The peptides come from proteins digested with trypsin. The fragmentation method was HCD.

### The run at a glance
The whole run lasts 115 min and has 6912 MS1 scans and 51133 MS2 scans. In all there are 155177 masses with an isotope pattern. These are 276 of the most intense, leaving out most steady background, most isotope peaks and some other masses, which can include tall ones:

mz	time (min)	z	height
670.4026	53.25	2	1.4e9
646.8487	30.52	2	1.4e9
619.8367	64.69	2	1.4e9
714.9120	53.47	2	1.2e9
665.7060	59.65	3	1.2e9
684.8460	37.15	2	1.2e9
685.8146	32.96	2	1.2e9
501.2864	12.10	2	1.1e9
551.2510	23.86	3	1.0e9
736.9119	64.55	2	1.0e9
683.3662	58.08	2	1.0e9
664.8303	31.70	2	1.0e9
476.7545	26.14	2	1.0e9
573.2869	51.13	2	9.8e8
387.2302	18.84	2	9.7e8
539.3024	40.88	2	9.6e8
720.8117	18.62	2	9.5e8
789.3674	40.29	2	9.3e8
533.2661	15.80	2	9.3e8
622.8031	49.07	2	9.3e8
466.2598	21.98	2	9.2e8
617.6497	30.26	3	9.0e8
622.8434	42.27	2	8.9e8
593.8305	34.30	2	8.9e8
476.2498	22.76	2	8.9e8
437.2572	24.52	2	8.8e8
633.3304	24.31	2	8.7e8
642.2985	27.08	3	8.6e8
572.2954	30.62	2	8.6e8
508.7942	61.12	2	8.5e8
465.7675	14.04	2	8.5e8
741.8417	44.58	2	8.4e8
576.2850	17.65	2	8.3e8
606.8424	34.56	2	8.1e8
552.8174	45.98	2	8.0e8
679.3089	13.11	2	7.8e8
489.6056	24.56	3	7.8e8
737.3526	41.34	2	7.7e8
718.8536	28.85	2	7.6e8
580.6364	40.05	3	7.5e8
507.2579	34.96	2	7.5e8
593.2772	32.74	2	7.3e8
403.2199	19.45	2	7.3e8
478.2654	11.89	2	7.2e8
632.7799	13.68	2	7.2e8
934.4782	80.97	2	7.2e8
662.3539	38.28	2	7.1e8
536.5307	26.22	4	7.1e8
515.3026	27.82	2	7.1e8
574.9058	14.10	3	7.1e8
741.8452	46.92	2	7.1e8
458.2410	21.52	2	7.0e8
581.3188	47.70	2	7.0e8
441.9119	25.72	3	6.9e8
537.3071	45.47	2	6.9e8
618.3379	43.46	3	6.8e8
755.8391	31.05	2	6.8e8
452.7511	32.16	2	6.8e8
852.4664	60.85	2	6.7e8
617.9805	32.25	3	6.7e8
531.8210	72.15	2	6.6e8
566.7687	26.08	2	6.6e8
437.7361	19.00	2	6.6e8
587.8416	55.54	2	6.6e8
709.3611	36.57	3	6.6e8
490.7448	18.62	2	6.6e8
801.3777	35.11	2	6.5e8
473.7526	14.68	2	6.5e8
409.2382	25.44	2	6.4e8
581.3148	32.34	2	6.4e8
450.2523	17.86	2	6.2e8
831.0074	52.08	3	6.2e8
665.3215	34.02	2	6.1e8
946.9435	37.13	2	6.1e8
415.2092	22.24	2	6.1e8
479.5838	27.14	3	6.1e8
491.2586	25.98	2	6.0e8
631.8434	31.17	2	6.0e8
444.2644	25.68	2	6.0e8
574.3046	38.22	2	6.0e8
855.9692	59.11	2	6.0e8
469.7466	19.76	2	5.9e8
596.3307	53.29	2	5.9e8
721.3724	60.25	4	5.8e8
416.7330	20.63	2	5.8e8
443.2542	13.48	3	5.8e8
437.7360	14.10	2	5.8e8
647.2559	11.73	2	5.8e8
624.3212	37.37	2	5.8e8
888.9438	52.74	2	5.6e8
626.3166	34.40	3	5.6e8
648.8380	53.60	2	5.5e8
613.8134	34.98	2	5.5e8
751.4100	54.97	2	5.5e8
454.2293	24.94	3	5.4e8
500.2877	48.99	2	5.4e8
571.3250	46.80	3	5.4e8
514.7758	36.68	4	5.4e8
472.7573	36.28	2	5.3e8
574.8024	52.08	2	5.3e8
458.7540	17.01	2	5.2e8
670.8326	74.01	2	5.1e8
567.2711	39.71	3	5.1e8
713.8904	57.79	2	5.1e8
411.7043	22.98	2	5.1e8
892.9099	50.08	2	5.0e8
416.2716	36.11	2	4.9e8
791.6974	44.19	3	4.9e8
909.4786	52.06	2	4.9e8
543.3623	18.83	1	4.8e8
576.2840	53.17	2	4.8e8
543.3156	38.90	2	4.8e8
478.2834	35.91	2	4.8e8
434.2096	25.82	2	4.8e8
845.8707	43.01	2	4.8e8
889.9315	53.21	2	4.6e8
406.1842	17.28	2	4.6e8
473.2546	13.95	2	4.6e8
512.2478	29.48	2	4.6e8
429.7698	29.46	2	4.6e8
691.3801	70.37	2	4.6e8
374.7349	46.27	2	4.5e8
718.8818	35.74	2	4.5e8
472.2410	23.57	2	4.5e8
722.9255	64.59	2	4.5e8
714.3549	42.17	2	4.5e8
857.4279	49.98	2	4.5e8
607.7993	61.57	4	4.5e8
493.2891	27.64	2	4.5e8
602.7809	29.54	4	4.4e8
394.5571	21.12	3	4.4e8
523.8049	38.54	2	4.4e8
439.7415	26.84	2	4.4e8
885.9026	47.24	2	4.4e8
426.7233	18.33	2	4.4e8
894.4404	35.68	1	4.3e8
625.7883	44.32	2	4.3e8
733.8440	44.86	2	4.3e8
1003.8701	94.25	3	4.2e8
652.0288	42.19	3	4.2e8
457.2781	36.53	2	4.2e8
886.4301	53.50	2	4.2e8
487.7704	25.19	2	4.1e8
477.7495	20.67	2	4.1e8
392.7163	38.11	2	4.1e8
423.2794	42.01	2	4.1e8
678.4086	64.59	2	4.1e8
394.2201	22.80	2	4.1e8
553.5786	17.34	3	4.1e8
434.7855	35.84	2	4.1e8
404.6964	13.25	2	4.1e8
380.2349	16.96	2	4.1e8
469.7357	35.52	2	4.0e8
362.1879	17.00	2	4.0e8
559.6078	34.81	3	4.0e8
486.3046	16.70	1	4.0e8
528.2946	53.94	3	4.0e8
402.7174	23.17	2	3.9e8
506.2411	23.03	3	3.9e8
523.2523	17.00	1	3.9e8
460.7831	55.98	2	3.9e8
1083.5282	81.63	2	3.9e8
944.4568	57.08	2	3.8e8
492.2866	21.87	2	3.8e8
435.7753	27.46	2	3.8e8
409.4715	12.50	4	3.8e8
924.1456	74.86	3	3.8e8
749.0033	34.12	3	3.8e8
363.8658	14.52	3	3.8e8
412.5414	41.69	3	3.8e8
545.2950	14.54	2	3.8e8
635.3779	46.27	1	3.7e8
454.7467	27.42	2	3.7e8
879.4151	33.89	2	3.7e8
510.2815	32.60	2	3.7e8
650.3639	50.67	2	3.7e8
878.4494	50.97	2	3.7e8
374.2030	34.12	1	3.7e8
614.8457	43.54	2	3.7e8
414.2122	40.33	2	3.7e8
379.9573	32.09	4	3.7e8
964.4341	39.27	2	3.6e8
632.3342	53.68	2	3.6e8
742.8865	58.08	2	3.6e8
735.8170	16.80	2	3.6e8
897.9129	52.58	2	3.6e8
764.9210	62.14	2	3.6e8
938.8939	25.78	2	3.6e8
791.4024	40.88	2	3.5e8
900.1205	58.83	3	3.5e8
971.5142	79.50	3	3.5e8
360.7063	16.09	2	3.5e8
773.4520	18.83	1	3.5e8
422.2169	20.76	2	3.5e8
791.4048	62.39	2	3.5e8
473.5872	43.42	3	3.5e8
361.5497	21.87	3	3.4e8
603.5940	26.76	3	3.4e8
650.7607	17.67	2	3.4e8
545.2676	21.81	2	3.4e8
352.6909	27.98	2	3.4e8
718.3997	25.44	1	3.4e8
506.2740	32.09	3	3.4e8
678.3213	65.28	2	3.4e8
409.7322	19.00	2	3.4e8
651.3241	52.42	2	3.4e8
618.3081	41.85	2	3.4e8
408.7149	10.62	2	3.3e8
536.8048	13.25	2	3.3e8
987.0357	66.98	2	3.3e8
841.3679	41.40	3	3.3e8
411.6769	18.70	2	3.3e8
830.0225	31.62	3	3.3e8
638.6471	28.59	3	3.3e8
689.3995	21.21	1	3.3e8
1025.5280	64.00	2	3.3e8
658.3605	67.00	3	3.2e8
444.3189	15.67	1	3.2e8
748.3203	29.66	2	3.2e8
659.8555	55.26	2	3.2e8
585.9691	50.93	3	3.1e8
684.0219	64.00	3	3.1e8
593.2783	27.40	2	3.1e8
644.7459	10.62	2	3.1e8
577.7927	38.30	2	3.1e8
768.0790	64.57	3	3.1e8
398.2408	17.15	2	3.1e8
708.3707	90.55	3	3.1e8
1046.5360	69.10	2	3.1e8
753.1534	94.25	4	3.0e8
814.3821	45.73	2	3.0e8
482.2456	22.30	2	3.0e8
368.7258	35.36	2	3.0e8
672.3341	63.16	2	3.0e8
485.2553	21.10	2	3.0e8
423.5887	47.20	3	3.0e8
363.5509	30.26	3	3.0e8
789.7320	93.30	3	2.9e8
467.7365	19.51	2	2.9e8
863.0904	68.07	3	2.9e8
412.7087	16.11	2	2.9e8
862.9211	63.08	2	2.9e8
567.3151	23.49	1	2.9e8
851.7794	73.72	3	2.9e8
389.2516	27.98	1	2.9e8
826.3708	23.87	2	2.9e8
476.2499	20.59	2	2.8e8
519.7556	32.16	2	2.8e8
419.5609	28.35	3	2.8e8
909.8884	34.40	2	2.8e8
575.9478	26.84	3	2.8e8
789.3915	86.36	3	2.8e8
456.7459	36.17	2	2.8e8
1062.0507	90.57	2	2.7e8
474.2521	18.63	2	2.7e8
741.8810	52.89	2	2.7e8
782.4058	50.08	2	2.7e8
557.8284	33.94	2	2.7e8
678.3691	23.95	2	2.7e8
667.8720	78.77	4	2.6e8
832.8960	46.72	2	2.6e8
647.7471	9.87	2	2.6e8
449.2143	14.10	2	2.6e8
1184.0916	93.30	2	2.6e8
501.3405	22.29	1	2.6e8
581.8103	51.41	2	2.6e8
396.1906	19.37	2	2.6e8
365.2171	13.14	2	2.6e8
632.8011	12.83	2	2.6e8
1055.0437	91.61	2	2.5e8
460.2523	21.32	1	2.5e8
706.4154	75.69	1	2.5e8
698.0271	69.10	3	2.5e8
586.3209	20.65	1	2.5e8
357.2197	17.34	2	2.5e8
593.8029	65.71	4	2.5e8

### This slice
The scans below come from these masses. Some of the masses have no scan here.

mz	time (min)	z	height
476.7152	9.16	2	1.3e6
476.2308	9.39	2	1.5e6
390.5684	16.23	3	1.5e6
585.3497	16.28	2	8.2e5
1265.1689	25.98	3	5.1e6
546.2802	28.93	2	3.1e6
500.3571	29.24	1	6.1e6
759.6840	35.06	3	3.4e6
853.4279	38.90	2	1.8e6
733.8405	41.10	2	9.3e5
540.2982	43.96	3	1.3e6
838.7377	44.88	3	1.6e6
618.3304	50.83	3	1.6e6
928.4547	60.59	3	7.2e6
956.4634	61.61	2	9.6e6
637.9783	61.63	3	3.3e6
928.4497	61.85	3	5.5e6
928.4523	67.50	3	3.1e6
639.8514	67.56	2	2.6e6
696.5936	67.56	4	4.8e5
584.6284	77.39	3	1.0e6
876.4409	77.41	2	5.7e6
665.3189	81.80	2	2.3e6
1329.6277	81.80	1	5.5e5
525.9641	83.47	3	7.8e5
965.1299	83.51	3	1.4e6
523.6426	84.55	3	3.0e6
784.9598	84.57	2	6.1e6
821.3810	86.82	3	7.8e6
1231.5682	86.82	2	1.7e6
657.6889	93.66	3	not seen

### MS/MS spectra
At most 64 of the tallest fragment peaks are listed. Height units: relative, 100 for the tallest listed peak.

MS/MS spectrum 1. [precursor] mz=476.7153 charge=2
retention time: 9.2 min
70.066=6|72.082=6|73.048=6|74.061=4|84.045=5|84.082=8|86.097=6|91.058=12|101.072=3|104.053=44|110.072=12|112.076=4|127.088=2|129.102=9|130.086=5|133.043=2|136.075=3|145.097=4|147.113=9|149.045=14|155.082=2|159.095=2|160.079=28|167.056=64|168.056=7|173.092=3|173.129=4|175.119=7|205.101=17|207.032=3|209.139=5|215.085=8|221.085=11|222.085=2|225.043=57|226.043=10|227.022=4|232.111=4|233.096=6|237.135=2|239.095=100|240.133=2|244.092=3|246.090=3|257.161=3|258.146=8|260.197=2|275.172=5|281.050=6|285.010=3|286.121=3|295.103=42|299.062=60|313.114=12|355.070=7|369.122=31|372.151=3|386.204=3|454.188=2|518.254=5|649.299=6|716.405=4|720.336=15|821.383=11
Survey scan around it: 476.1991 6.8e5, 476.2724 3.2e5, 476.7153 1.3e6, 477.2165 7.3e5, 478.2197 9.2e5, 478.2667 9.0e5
Peptide call: MTAMNEQK
Confidence: 0.99
Explained peaks: 74.061 (imm T), 84.045 (imm E-H2O), 84.082 (imm K-NH3), 101.072 (imm Q), 104.053 (imm M), 129.102 (y1-H2O), 130.086 (y1-NH3), 147.113 (y1), 205.101 (a2), 215.085 (b2-H2O), 233.096 (b2), 257.161 (y2-H2O), 258.146 (y2-NH3), 275.172 (y2), 286.121 (b3-H2O), 386.204 (y3-H2O), 518.254 (y4), 649.299 (y5), 720.336 (y6), 821.383 (y7)

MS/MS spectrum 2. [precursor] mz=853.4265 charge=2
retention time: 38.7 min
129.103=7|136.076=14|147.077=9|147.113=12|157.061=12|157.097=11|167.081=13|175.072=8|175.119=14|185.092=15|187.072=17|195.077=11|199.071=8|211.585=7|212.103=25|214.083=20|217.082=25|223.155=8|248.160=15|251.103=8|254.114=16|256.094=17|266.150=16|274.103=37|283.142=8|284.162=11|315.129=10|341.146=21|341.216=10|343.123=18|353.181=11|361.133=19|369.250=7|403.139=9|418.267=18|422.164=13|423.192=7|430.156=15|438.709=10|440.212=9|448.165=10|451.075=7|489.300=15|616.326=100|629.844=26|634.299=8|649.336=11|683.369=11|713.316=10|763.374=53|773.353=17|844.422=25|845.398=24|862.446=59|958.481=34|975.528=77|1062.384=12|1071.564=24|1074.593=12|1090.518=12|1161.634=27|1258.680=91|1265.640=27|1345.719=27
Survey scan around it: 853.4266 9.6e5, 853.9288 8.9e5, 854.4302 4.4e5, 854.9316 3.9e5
Peptide call: SSGESPSVLVNC(+57.02)AGITK
Confidence: 0.99
Explained peaks: 129.103 (y1-H2O), 147.077 (a2), 147.113 (y1), 157.061 (b2-H2O), 157.097 (int SP-CO), 167.081 (int SP-H2O), 175.072 (b2), 185.092 (int SP), 187.072 (int GE), 199.071 (int ES-H2O), 214.083 (b3-H2O), 217.082 (int ES), 248.160 (y2), 256.094 (int SGE-H2O), 266.150 (int PSV-H2O), 274.103 (int SGE), 284.162 (int PSV), 343.123 (b4-H2O), 361.133 (b4), 403.139 (int NC(+57.02)AG), 418.267 (y4), 430.156 (b5-H2O), 448.165 (b5), 489.300 (y5), 629.844 (y12^2+), 649.336 (y6), 713.316 (b8-H2O), 763.374 (y7), 844.422 (precursor-H2O^2+), 862.446 (y8), 975.528 (y9), 1074.593 (y10), 1161.634 (y11), 1258.680 (y12), 1345.719 (y13)

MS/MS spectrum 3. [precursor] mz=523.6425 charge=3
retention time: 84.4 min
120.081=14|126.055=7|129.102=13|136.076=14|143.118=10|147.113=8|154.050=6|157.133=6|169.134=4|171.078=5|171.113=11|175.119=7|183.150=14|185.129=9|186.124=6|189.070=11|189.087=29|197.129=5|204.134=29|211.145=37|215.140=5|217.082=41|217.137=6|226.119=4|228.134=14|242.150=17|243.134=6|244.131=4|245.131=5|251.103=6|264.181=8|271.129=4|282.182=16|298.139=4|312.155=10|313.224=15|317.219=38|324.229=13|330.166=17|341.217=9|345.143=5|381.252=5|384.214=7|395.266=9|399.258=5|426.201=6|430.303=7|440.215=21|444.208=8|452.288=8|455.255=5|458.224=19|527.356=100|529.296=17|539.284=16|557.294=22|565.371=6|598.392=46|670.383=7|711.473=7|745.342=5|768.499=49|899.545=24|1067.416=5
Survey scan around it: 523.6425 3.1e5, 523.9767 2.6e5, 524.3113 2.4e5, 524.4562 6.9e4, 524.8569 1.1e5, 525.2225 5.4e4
Peptide call: SELAGVIMGLAPLIGK
Confidence: 0.99
Explained peaks: 129.102 (y1-H2O), 143.118 (int GL-CO), 147.113 (y1), 157.133 (int LA-CO), 171.113 (int GL), 183.150 (int PL-CO), 185.129 (int LA), 186.124 (y2-H2O), 189.070 (int MG), 189.087 (a2), 204.134 (y2), 211.145 (int PL), 215.140 (int EL-CO), 217.082 (b2), 217.137 (int IM-CO), 228.134 (int AGV), 242.150 (int LAG), 243.134 (int EL), 245.131 (int IM), 264.181 (y5^2+), 282.182 (int LAP), 312.155 (b3-H2O), 317.219 (y3), 324.229 (int PLI), 330.166 (b3), 341.217 (int LAGV), 381.252 (int PLIG), 395.266 (int LAPL), 430.303 (y4), 440.215 (b5-H2O), 458.224 (b5), 527.356 (y5), 529.296 (a6), 539.284 (b6-H2O), 557.294 (b6), 598.392 (y6), 670.383 (b7), 711.473 (y7), 768.499 (y8), 899.545 (y9)

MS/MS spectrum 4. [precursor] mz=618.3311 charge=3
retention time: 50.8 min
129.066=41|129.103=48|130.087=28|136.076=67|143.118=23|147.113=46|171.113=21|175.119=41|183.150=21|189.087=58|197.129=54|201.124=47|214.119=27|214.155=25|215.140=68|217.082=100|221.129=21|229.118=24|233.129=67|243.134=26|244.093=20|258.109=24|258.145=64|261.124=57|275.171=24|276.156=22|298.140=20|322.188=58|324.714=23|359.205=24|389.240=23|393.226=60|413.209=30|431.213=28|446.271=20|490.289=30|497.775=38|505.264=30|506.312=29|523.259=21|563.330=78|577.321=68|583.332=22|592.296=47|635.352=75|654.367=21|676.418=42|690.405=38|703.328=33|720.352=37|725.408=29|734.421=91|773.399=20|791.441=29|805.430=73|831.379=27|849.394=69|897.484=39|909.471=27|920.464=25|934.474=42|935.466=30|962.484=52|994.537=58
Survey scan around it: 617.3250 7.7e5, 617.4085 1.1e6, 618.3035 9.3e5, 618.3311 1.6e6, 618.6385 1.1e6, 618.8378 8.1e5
Peptide call: AIHALGLDQEDLSTLEK
Confidence: 0.99
Explained peaks: 129.103 (y1-H2O), 130.087 (y1-NH3), 147.113 (y1), 258.145 (y2-H2O), 276.156 (y2), 322.188 (b3), 389.240 (y3), 393.226 (b4), 431.213 (int STLE), 490.289 (y4), 506.312 (b5), 523.259 (y9-NH3^2+), 563.330 (b6), 577.321 (y5), 676.418 (b7), 690.405 (y6), 791.441 (b8), 805.430 (y7), 934.474 (y8)
Further peaks fit a co-eluting peptide: EIPYVYIPSR (2+), giving 175.119 (y1), 243.134 (b2), 359.205 (y3), 635.352 (y5), 734.421 (y6), 897.484 (y7), 994.537 (y8)

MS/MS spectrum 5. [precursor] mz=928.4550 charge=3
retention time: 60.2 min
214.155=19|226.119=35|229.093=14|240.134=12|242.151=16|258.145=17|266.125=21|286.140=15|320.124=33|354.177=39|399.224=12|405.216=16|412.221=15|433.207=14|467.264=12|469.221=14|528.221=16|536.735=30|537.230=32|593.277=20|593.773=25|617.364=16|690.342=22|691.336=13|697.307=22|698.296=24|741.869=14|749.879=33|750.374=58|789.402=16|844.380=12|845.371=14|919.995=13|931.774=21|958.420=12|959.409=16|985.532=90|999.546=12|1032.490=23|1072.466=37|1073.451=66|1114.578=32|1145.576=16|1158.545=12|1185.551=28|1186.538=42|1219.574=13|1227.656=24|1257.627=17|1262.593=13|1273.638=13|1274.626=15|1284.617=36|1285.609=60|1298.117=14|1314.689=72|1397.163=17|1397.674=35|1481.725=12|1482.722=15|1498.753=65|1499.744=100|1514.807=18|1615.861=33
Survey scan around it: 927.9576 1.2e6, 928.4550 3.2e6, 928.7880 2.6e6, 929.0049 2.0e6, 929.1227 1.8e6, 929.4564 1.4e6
Peptide call: HSMLNNFNNIVPQQ(+0.98)LNEVENTAQK
Confidence: 0.45
Could also be: HSMLNNFNNIVPQ(+0.98)QLNEVENTAQK (0.30); HSMLNNFNN(+0.98)IVPQQLNEVENTAQK (0.10); HSMLNNFNNIVPQQLNEVENTAQK as its M+1 isotope (0.05)
Explained peaks (best match): 258.145 (y2-NH3), 469.221 (b4), 528.221 (b9-NH3^2+), 536.735 (b9^2+), 593.277 (b10^2+), 593.773 (b10^2+ isotope), 690.342 (y6), 691.336 (b12^2+), 697.307 (b6), 741.869 (y13-NH3^2+), 750.374 (y13^2+), 789.402 (y7), 844.380 (b7), 958.420 (b8), 1032.490 (y9), 1072.466 (b9), 1145.576 (y10), 1185.551 (b10), 1219.574 (b21^2+), 1274.626 (y11), 1284.617 (b11), 1481.725 (y13-H2O), 1482.722 (y13-NH3), 1499.744 (y13)

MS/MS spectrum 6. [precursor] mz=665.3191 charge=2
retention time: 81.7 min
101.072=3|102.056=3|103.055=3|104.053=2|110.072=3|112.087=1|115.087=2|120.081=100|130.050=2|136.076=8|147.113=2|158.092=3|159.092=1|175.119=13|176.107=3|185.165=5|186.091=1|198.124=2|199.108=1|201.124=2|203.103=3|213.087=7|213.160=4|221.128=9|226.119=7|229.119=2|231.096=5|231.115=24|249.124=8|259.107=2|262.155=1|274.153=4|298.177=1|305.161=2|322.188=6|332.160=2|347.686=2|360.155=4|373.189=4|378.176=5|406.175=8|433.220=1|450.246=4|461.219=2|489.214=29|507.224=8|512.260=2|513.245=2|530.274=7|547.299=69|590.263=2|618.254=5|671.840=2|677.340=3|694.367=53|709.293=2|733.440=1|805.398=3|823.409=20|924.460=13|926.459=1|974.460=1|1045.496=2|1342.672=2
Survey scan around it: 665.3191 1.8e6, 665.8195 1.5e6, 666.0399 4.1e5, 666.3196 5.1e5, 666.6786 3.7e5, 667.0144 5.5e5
Peptide call: (-17.03)-QFFTEFPQFR
Confidence: 0.99
Explained peaks: 101.072 (imm Q), 102.056 (imm E), 112.087 (imm R-NH3), 120.081 (imm F), 158.092 (y1-NH3), 175.119 (y1), 198.124 (int PQ-CO), 203.103 (int TE-CO), 213.087 (int TE-H2O), 221.128 (int FT-CO), 226.119 (int PQ), 231.096 (int TE), 231.115 (a2), 249.124 (int FT), 259.107 (b2), 305.161 (y2-NH3), 322.188 (y2), 347.686 (y5^2+), 373.189 (int FPQ), 406.175 (b3), 433.220 (y3-NH3), 450.246 (y3), 489.214 (b4-H2O), 507.224 (b4), 530.274 (y4-NH3), 547.299 (y4), 618.254 (b5-H2O), 677.340 (y5-NH3), 694.367 (y5), 805.398 (y6-H2O), 823.409 (y6), 924.460 (y7)

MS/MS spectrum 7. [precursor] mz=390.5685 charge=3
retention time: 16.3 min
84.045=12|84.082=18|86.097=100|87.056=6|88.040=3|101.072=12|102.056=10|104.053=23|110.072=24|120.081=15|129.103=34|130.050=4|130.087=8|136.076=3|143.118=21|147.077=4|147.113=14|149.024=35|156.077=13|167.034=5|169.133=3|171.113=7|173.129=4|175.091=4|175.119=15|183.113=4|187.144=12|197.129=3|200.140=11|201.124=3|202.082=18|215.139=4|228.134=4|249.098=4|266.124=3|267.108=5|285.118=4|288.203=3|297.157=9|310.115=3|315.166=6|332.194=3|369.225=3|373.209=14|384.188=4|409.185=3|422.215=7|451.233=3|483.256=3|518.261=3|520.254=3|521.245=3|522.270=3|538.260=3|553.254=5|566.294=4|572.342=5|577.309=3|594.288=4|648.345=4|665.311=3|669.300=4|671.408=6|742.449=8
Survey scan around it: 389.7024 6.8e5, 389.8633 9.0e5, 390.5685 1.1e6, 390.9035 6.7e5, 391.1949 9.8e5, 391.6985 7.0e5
Peptide call: LSNLAVAKPEK
Confidence: 0.99
Explained peaks: 84.045 (imm E-H2O), 84.082 (imm K-NH3), 86.097 (imm L/I), 87.056 (imm N), 102.056 (imm E), 129.103 (y1-H2O), 130.087 (y1-NH3), 147.113 (y1), 173.129 (a2), 183.113 (b2-H2O), 201.124 (b2), 297.157 (b3-H2O), 315.166 (b3), 373.209 (y3), 572.342 (y5), 671.408 (y6), 742.449 (y7)

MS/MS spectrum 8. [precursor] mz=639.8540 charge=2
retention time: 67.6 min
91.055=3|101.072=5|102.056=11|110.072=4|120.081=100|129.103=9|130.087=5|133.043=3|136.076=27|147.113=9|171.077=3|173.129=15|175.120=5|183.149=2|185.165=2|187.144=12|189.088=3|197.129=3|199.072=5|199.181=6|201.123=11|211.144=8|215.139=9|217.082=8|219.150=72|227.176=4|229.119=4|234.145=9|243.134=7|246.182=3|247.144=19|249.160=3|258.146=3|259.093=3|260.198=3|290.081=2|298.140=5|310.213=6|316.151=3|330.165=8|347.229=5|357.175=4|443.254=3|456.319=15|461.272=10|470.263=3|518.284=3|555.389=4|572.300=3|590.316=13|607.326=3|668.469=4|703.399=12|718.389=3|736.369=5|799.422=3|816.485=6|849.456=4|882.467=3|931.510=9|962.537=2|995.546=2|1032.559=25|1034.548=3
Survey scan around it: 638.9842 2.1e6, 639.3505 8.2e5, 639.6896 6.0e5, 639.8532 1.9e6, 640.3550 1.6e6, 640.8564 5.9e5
Peptide call: FVTDLLENLSK
Confidence: 0.99
Explained peaks: 102.056 (imm E), 120.081 (imm F), 129.103 (y1-H2O), 130.087 (y1-NH3), 147.113 (y1), 173.129 (int VT-CO), 189.088 (int TD-CO), 199.072 (int TD-H2O), 199.181 (int LL-CO), 201.123 (int VT), 215.139 (int LE-CO), 217.082 (int TD), 219.150 (a2), 227.176 (int LL), 229.119 (int DL), 234.145 (y2), 243.134 (int LE), 247.144 (b2), 298.140 (int VTD-H2O), 316.151 (int VTD), 330.165 (int TDL), 347.229 (y3), 357.175 (int LEN), 443.254 (int TDLL), 461.272 (y4), 470.263 (int LLEN), 572.300 (y5-H2O), 590.316 (y5), 703.399 (y6), 816.485 (y7), 931.510 (y8), 1032.559 (y9)

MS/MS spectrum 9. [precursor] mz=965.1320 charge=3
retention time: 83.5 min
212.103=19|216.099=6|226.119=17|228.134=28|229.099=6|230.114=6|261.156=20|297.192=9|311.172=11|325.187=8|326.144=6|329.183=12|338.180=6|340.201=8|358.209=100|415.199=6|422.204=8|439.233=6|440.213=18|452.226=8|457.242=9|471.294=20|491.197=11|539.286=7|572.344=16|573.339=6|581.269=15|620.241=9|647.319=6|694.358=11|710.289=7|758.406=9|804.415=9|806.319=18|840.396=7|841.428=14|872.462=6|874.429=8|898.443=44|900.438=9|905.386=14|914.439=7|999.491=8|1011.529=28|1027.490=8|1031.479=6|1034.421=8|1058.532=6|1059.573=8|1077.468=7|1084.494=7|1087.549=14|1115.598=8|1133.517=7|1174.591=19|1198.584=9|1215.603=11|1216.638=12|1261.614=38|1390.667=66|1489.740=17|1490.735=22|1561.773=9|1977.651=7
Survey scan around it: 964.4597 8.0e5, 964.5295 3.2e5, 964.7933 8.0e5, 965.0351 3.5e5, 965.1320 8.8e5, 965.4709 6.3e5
Peptide call: LNTQPMFDEWVESVQSQNWTLPNK as its M+2 isotope
Confidence: 0.90
Explained peaks: 228.134 (b2), 261.156 (y2), 311.172 (b3-H2O), 325.187 (int LPN), 329.183 (b3), 340.201 (y3-H2O), 358.209 (y3), 415.199 (int EWV), 439.233 (b4-H2O), 440.213 (b4-NH3), 457.242 (b4), 471.294 (y4), 491.197 (int PMFD), 572.344 (y5), 620.241 (int PMFDE), 806.319 (int PMFDEW), 872.462 (y7), 1087.549 (y9), 1198.584 (y10-NH3), 1215.603 (y10)

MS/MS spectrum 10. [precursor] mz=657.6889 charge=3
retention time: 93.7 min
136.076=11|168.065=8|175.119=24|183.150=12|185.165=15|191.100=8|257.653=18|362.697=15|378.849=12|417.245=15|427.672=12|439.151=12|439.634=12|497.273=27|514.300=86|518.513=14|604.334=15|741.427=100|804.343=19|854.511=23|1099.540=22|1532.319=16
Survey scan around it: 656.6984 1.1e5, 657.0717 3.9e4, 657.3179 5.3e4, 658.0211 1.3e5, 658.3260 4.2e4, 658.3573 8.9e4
Peptide call: FDFWHAVTLLGGIPLER
Confidence: 0.90
Explained peaks: 175.119 (y1), 257.653 (y4^2+), 417.245 (y3), 497.273 (y4-NH3), 514.300 (y4), 741.427 (y7), 804.343 (b6), 854.511 (y8), 1099.540 (b9-H2O)

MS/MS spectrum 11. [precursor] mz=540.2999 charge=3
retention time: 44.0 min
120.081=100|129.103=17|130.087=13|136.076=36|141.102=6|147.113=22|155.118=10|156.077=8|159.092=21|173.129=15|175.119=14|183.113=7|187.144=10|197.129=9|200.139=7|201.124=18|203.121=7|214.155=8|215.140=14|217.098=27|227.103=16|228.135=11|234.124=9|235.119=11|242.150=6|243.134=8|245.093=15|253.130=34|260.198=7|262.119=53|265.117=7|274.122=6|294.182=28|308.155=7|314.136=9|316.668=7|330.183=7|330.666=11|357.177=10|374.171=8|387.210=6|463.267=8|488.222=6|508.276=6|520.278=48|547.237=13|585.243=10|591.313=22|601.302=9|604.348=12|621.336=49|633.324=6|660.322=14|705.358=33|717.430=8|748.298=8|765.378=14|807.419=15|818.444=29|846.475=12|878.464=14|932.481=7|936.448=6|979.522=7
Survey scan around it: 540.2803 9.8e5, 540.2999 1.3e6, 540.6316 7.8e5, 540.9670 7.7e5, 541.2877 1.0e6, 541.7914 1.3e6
Peptide call: GHHSQLLEINMVLK
Confidence: 0.90
Explained peaks: 129.103 (y1-H2O), 130.087 (y1-NH3), 147.113 (y1), 260.198 (y2), 265.117 (b5-H2O^2+), 274.122 (b5^2+), 314.136 (b3-H2O), 330.666 (b6^2+), 387.210 (b7^2+), 508.276 (b9^2+), 547.237 (b5), 604.348 (y5), 660.322 (b6), 717.430 (y6), 846.475 (y7)

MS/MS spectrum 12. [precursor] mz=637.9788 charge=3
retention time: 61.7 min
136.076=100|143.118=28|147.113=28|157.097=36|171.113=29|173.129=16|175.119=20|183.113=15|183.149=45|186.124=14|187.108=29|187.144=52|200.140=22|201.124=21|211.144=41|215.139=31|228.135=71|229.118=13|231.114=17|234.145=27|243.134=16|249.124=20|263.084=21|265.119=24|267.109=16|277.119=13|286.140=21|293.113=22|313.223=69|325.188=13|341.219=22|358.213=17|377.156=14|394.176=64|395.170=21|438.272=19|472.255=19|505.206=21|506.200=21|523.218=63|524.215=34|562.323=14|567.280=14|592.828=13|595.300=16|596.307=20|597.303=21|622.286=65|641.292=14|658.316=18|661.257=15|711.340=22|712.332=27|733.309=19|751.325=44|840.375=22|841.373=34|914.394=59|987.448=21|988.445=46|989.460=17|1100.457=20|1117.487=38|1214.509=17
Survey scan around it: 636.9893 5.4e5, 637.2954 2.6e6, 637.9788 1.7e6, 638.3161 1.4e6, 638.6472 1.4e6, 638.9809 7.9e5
Peptide call: IGGIPLFNGEYEVEC(+57.02)SK
Confidence: 0.99
Explained peaks: 136.076 (imm Y), 143.118 (a2), 147.113 (y1), 171.113 (b2), 183.149 (int IP-CO), 200.140 (a3), 201.124 (int EV-CO), 211.144 (int IP), 228.135 (b3), 229.118 (int EV), 234.145 (y2), 265.119 (int EY-CO), 293.113 (int EY), 313.223 (a4), 325.188 (int GGIP), 341.219 (b4), 358.213 (int PLF), 394.176 (y3), 438.272 (b5), 472.255 (int PLFN), 505.206 (y4-H2O), 523.218 (y4), 622.286 (y5), 658.316 (int PLFNGE), 751.325 (y6), 914.394 (y7), 1100.457 (y9), 1214.509 (y10)

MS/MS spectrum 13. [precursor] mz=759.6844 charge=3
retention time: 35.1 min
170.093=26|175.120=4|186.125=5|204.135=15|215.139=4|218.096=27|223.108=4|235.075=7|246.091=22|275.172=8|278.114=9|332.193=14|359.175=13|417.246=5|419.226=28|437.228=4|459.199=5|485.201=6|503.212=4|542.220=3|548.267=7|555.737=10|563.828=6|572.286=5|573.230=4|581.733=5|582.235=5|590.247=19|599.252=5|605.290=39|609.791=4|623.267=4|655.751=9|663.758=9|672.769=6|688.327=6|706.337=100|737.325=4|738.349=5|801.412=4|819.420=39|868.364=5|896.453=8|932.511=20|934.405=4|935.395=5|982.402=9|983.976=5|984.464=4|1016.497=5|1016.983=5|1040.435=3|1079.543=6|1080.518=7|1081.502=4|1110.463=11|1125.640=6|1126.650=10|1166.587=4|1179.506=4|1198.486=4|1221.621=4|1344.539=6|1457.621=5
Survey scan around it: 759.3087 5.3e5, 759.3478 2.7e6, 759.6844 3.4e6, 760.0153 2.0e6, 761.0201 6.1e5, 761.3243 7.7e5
Peptide call: unknown

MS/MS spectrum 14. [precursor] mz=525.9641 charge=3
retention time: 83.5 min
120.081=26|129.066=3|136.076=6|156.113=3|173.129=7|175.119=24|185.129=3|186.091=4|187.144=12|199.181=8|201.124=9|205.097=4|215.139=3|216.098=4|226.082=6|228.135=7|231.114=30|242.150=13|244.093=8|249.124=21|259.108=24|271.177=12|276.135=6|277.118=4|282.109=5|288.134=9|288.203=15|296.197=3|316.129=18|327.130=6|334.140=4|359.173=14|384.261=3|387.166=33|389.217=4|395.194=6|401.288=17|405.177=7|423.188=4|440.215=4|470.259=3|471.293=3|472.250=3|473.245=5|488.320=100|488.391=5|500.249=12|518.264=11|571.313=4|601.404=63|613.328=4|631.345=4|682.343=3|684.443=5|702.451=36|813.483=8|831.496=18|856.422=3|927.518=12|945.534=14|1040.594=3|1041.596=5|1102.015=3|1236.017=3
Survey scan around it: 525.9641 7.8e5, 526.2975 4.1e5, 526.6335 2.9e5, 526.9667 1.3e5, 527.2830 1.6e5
Peptide call: EFGALLNETISLIR
Confidence: 0.99
Explained peaks: 120.081 (imm F), 129.066 (int GA), 173.129 (int IS-CO), 175.119 (y1), 185.129 (int AL), 187.144 (int TI-CO), 201.124 (int IS), 205.097 (int FG), 215.139 (int TI), 216.098 (int NE-CO), 226.082 (int NE-H2O), 228.135 (int LN), 242.150 (int GAL), 244.093 (int NE), 249.124 (a2), 259.108 (b2-H2O), 271.177 (y2-NH3), 276.135 (int FGA), 277.118 (b2), 288.203 (y2), 316.129 (b3-H2O), 334.140 (b3), 384.261 (y3-NH3), 387.166 (b4-H2O), 389.217 (int FGAL), 401.288 (y3), 405.177 (b4), 470.259 (int LLNE), 471.293 (y4-NH3), 488.320 (y4), 500.249 (b5-H2O), 518.264 (b5), 601.404 (y5), 631.345 (b6), 684.443 (y6-H2O), 702.451 (y6), 813.483 (y7-H2O), 831.496 (y7), 856.422 (b8-H2O), 927.518 (y8-H2O), 945.534 (y8), 1041.596 (y9-NH3)

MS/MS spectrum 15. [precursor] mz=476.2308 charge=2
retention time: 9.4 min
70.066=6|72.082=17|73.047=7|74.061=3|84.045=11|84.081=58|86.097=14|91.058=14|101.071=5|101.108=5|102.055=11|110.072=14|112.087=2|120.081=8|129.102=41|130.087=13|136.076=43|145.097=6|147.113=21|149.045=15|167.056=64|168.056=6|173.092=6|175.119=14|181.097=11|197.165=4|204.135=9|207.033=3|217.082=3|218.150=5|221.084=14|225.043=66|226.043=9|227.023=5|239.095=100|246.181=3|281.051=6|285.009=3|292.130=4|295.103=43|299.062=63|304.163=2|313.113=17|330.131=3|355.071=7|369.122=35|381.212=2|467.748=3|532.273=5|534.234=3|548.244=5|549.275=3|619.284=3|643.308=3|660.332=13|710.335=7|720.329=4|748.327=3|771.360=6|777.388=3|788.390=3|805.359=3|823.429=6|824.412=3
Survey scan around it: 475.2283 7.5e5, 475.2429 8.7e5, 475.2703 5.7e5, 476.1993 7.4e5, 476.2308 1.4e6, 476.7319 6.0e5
Peptide call: ERFDAEGK
Confidence: 0.75
Could also be: YQQEVER (0.15)
Different peptides fit this precursor.
Explained peaks (best match): 84.045 (imm E-H2O), 84.081 (imm K-NH3), 101.108 (imm K), 102.055 (a1), 112.087 (imm R-NH3), 120.081 (imm F), 129.102 (y1-H2O), 130.087 (y1-NH3), 147.113 (y1), 204.135 (y2), 548.244 (b4), 619.284 (b5), 720.329 (a6), 748.327 (b6)

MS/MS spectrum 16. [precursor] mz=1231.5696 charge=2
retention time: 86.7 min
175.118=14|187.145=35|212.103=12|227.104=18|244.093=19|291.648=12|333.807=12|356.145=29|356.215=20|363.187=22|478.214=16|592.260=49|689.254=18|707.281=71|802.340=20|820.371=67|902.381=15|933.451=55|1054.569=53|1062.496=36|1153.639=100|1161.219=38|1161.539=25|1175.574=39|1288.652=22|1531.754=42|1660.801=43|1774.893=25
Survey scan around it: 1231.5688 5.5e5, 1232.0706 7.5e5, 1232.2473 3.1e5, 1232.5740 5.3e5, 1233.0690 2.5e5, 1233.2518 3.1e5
Peptide call: MAENENLENEILEILDNDSEK
Confidence: 0.99
Explained peaks: 244.093 (int EN), 356.215 (int EIL), 363.187 (y3), 478.214 (y4), 592.260 (y5), 689.254 (b6), 707.281 (y6), 802.340 (b7), 820.371 (y7), 933.451 (y8), 1062.496 (y9), 1175.574 (y10), 1288.652 (y11), 1531.754 (y13), 1660.801 (y14)

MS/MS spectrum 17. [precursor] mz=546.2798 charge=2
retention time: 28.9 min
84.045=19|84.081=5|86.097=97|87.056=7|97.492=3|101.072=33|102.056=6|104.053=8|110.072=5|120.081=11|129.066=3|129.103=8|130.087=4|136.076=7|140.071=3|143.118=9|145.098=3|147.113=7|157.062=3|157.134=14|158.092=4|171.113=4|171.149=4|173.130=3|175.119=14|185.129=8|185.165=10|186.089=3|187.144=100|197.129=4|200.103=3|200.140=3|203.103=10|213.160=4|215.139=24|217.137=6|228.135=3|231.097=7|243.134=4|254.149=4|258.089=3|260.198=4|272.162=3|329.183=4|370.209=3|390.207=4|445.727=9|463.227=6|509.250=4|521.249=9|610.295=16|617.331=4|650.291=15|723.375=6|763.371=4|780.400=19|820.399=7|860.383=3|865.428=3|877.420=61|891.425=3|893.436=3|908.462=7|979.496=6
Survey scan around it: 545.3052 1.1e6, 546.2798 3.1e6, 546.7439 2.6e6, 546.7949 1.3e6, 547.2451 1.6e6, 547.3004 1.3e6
Peptide call: TLGGIEMTNR
Confidence: 0.99
Explained peaks: 84.045 (imm E-H2O), 86.097 (imm L/I), 87.056 (imm N), 102.056 (imm E), 104.053 (imm M), 143.118 (int LG-CO), 158.092 (y1-NH3), 171.113 (int LG), 175.119 (y1), 187.144 (a2), 197.129 (b2-H2O), 215.139 (b2), 228.135 (int LGG), 243.134 (int IE), 254.149 (b3-H2O), 272.162 (b3), 329.183 (b4), 390.207 (y3), 521.249 (y4), 650.291 (y5), 763.371 (y6), 820.399 (y7), 860.383 (y8-NH3), 877.420 (y8)

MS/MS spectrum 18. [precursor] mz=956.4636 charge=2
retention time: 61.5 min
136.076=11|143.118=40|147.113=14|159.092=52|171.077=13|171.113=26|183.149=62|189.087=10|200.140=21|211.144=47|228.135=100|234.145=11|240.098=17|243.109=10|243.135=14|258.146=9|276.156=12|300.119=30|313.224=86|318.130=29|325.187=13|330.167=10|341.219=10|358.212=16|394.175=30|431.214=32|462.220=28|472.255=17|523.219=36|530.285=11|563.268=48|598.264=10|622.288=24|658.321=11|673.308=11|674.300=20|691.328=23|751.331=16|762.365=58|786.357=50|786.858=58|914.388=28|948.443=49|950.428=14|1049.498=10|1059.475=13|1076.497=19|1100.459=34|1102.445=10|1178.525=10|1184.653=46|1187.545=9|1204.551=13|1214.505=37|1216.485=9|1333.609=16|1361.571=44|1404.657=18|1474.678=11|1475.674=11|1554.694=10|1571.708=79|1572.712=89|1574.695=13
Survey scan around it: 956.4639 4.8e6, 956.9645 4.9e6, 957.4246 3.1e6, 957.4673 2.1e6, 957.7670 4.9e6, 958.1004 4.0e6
Same neutral mass as scan 12, at another charge and at about the same time. Recurring here: that scan's y2, y3, y4, y5, y6, y7, y9 and y10.
Peptide call: IGGIPLFNGEYEVEC(+57.02)SK
Confidence: 0.99
Explained peaks: 136.076 (imm Y), 143.118 (a2), 147.113 (y1), 171.113 (b2), 200.140 (a3), 228.135 (b3), 234.145 (y2), 313.224 (a4), 325.187 (int GGIP), 341.219 (b4), 358.212 (int PLF), 394.175 (y3), 472.255 (int PLFN), 523.219 (y4), 622.288 (y5), 658.321 (int PLFNGE), 751.331 (y6), 786.357 (y13^2+), 786.858 (y13^2+ isotope), 914.388 (y7), 1100.459 (y9), 1214.505 (y10), 1361.571 (y11), 1554.694 (y13-NH3), 1571.708 (y13), 1572.712 (y13 isotope)
Further peaks fit a co-eluting peptide: TSELVYNQESEWAEQQWAQTGEEK (3+), giving 189.087 (b2), 276.156 (y2), 318.130 (b3), 431.214 (b4), 462.220 (y4), 530.285 (b5), 563.268 (y5), 691.328 (y6), 762.365 (y7), 948.443 (y8), 1076.497 (y9), 1333.609 (y11)

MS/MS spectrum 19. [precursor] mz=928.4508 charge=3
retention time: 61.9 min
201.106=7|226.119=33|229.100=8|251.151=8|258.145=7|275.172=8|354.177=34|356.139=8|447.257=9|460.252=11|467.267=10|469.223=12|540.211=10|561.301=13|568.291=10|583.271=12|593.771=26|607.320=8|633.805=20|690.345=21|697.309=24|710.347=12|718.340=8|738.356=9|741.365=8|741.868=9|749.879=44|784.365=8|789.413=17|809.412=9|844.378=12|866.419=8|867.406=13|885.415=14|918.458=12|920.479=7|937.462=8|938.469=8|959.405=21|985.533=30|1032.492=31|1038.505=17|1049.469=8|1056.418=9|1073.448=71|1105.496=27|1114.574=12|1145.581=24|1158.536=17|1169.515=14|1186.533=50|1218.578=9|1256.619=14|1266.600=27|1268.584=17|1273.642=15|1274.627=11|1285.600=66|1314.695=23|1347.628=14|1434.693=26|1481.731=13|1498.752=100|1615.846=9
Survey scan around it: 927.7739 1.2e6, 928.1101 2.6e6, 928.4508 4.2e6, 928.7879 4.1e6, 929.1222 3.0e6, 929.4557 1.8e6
Peptide call: HSMLNNFN(+0.98)NIVPQQLNEVENTAQK
Confidence: 0.98
Explained peaks: 226.119 (int PQ), 258.145 (y2-NH3), 275.172 (y2), 354.177 (int PQQ), 356.139 (b3), 447.257 (y4), 469.223 (b4), 561.301 (y5), 583.271 (b5), 593.771 (b10^2+), 690.345 (y6), 697.309 (b6), 710.347 (int PQQLNE), 741.365 (y13-NH3^2+), 741.868 (y13-NH3^2+ isotope), 749.879 (y13^2+), 789.413 (y7), 844.378 (b7), 918.458 (y8), 959.405 (b8), 1032.492 (y9), 1038.505 (b18-H2O^2+), 1056.418 (b9-NH3), 1073.448 (b9), 1145.581 (y10), 1158.536 (a10), 1169.515 (b10-NH3), 1186.533 (b10), 1256.619 (y11-NH3), 1268.584 (b11-NH3), 1273.642 (y11), 1285.600 (b11), 1481.731 (y13-NH3), 1498.752 (y13)

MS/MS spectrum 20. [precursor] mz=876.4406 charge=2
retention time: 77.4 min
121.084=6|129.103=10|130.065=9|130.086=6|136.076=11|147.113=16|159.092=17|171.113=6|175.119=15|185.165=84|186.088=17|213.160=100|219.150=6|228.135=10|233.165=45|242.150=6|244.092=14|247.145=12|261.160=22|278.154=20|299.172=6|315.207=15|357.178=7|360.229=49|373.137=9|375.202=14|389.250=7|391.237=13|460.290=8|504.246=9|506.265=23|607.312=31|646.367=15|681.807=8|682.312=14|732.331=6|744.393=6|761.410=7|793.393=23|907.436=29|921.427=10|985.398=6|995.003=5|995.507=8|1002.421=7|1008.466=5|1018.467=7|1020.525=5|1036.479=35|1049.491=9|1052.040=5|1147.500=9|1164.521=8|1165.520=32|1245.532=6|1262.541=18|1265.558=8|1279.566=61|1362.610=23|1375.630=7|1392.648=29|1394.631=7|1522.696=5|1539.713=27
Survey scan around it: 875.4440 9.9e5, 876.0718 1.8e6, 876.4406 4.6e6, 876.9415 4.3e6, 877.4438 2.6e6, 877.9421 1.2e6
Peptide call: LVFLNEENWTDLMK
Confidence: 0.99
Explained peaks: 129.103 (y1-H2O), 130.086 (y1-NH3), 147.113 (y1), 159.092 (imm W), 185.165 (a2), 213.160 (b2), 219.150 (int VF-CO), 228.135 (int LN), 233.165 (int FL-CO), 244.092 (int NE), 247.145 (int VF), 261.160 (int FL), 278.154 (y2), 357.178 (int LNE), 360.229 (b3), 373.137 (int NEE), 375.202 (int FLN), 391.237 (y3), 504.246 (int FLNE), 506.265 (y4), 607.312 (y5), 793.393 (y6), 907.436 (y7), 1018.467 (y8-H2O), 1036.479 (y8), 1147.500 (y9-H2O), 1165.520 (y9), 1262.541 (y10-NH3), 1279.566 (y10), 1375.630 (y11-NH3), 1392.648 (y11), 1522.696 (y12-NH3), 1539.713 (y12)
Further peaks fit a co-eluting peptide: GQLQFDMWGVTPTDQC(+57.02)DWATLR (3+), giving 175.119 (y1), 186.088 (b2), 299.172 (b3), 389.250 (y3), 460.290 (y4), 646.367 (y5), 921.427 (y7), 1049.491 (y8), 1265.558 (y10), 1362.610 (y11)

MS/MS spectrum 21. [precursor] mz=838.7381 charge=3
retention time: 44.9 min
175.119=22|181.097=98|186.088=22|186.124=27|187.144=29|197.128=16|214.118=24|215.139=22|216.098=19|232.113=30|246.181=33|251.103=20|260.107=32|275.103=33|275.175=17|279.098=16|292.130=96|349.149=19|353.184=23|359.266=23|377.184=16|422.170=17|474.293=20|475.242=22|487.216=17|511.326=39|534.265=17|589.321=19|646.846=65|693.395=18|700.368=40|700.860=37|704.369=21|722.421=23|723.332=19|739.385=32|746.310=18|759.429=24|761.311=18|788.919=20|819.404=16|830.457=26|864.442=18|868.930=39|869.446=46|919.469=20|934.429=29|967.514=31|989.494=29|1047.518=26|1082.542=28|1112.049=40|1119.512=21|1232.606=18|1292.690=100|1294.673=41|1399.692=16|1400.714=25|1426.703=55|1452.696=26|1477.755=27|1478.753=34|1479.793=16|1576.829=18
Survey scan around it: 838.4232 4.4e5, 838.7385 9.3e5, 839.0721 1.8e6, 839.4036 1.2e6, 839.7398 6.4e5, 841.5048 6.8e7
Peptide call: YQGSENVC(+57.02)VGQPIDHAAVDDIVK
Confidence: 0.99
Explained peaks: 246.181 (y2), 275.103 (b2-NH3), 292.130 (b2), 349.149 (b3), 359.266 (y3), 474.293 (y4), 534.265 (int PIDHA), 589.321 (y5), 646.846 (y12^2+), 739.385 (y14^2+), 759.429 (y7), 761.311 (b7-NH3), 788.919 (y15^2+), 830.457 (y8), 868.930 (y16^2+), 967.514 (y9), 1082.542 (y10), 1112.049 (y21^2+), 1292.690 (y12), 1477.755 (y14), 1478.753 (y14 isotope), 1576.829 (y15)

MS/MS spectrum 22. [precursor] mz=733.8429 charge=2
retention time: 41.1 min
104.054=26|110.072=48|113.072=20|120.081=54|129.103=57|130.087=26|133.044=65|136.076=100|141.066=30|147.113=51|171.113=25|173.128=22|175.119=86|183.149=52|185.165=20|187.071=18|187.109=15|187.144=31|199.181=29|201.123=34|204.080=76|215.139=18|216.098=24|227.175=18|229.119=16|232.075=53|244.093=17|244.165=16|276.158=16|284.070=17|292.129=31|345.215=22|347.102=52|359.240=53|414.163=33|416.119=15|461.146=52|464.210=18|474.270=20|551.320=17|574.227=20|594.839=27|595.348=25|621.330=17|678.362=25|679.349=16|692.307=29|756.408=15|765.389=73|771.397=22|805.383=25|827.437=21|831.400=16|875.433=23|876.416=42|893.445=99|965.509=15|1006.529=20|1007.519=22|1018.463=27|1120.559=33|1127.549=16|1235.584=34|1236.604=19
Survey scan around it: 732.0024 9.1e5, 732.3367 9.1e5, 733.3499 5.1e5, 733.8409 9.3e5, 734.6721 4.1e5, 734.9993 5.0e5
Peptide call: C(+57.02)ADNIQSGFDAIR
Confidence: 0.99
Explained peaks: 120.081 (imm F), 133.044 (a1), 175.119 (y1), 187.071 (int AD), 204.080 (a2), 216.098 (int QS), 232.075 (b2), 292.129 (int SGF), 347.102 (b3), 359.240 (y3), 461.146 (b4), 474.270 (y4), 574.227 (b5), 621.330 (y5), 678.362 (y6), 765.389 (y7), 875.433 (y8-H2O), 876.416 (y8-NH3), 893.445 (y8), 1006.529 (y9), 1120.559 (y10), 1235.584 (y11)

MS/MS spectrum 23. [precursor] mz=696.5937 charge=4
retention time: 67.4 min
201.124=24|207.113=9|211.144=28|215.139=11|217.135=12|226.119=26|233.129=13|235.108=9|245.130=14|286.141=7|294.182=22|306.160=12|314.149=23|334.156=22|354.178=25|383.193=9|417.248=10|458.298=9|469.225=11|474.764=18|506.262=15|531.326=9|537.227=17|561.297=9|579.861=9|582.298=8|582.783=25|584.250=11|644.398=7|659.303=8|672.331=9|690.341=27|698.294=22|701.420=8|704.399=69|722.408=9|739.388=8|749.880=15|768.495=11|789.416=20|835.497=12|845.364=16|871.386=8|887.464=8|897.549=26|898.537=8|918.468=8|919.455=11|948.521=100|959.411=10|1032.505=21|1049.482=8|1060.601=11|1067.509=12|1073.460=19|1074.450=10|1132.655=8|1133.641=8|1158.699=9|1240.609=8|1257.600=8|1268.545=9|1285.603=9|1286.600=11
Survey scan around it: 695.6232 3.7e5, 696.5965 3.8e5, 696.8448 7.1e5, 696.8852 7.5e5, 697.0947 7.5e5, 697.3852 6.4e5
The same neutral mass as scan 19, at another charge, but 6 min later. A modification may sit on another residue here, which would move the fragments between the two sites. Recurring here: that scan's b9, b11, y5, y6, y7, y8, y9 and y13^2+.
Peptide call: HSMLN(+0.98)NFNNIVPQQLNEVENTAQK
Confidence: 0.85
Could also be: HSMLNN(+0.98)FNNIVPQQLNEVENTAQK (0.10)
The peaks do not settle the modification site.
Explained peaks (best match): 354.178 (int PQQ), 469.225 (b4), 537.227 (b9^2+), 561.297 (y5), 584.250 (b5), 672.331 (y6-H2O), 690.341 (y6), 698.294 (b6), 749.880 (y13^2+), 789.416 (y7), 845.364 (b7), 918.468 (y8), 959.411 (b8), 1032.505 (y9), 1073.460 (b9), 1257.600 (a11), 1285.603 (b11), 1286.600 (b11 isotope)

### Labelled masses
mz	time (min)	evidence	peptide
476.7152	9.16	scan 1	MTAMNEQK
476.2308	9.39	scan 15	ERFDAEGK (uncertain)
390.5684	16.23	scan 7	LSNLAVAKPEK
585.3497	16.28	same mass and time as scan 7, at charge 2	LSNLAVAKPEK
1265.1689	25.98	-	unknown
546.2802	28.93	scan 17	TLGGIEMTNR
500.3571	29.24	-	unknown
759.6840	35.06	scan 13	unknown
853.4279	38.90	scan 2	SSGESPSVLVNC(+57.02)AGITK
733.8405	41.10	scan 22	C(+57.02)ADNIQSGFDAIR
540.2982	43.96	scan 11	GHHSQLLEINMVLK
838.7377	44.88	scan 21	YQGSENVC(+57.02)VGQPIDHAAVDDIVK
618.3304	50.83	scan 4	AIHALGLDQEDLSTLEK
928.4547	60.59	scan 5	HSMLNNFNNIVPQQ(+0.98)LNEVENTAQK (modification uncertain)
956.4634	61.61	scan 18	IGGIPLFNGEYEVEC(+57.02)SK
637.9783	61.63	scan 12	IGGIPLFNGEYEVEC(+57.02)SK
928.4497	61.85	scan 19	HSMLNNFN(+0.98)NIVPQQLNEVENTAQK
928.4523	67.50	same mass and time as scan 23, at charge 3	HSMLN(+0.98)NFNNIVPQQLNEVENTAQK (site uncertain)
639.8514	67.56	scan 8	FVTDLLENLSK
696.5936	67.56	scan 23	HSMLN(+0.98)NFNNIVPQQLNEVENTAQK (site uncertain)
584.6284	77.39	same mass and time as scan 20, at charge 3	LVFLNEENWTDLMK
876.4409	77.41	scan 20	LVFLNEENWTDLMK
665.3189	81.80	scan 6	(-17.03)-QFFTEFPQFR
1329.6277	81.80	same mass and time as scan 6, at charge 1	(-17.03)-QFFTEFPQFR
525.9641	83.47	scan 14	EFGALLNETISLIR
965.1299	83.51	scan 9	LNTQPMFDEWVESVQSQNWTLPNK as its M+2 isotope
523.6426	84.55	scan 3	SELAGVIMGLAPLIGK
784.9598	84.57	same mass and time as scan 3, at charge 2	SELAGVIMGLAPLIGK
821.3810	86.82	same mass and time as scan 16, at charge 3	MAENENLENEILEILDNDSEK
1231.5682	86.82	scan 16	MAENENLENEILEILDNDSEK
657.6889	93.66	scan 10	FDFWHAVTLLGGIPLER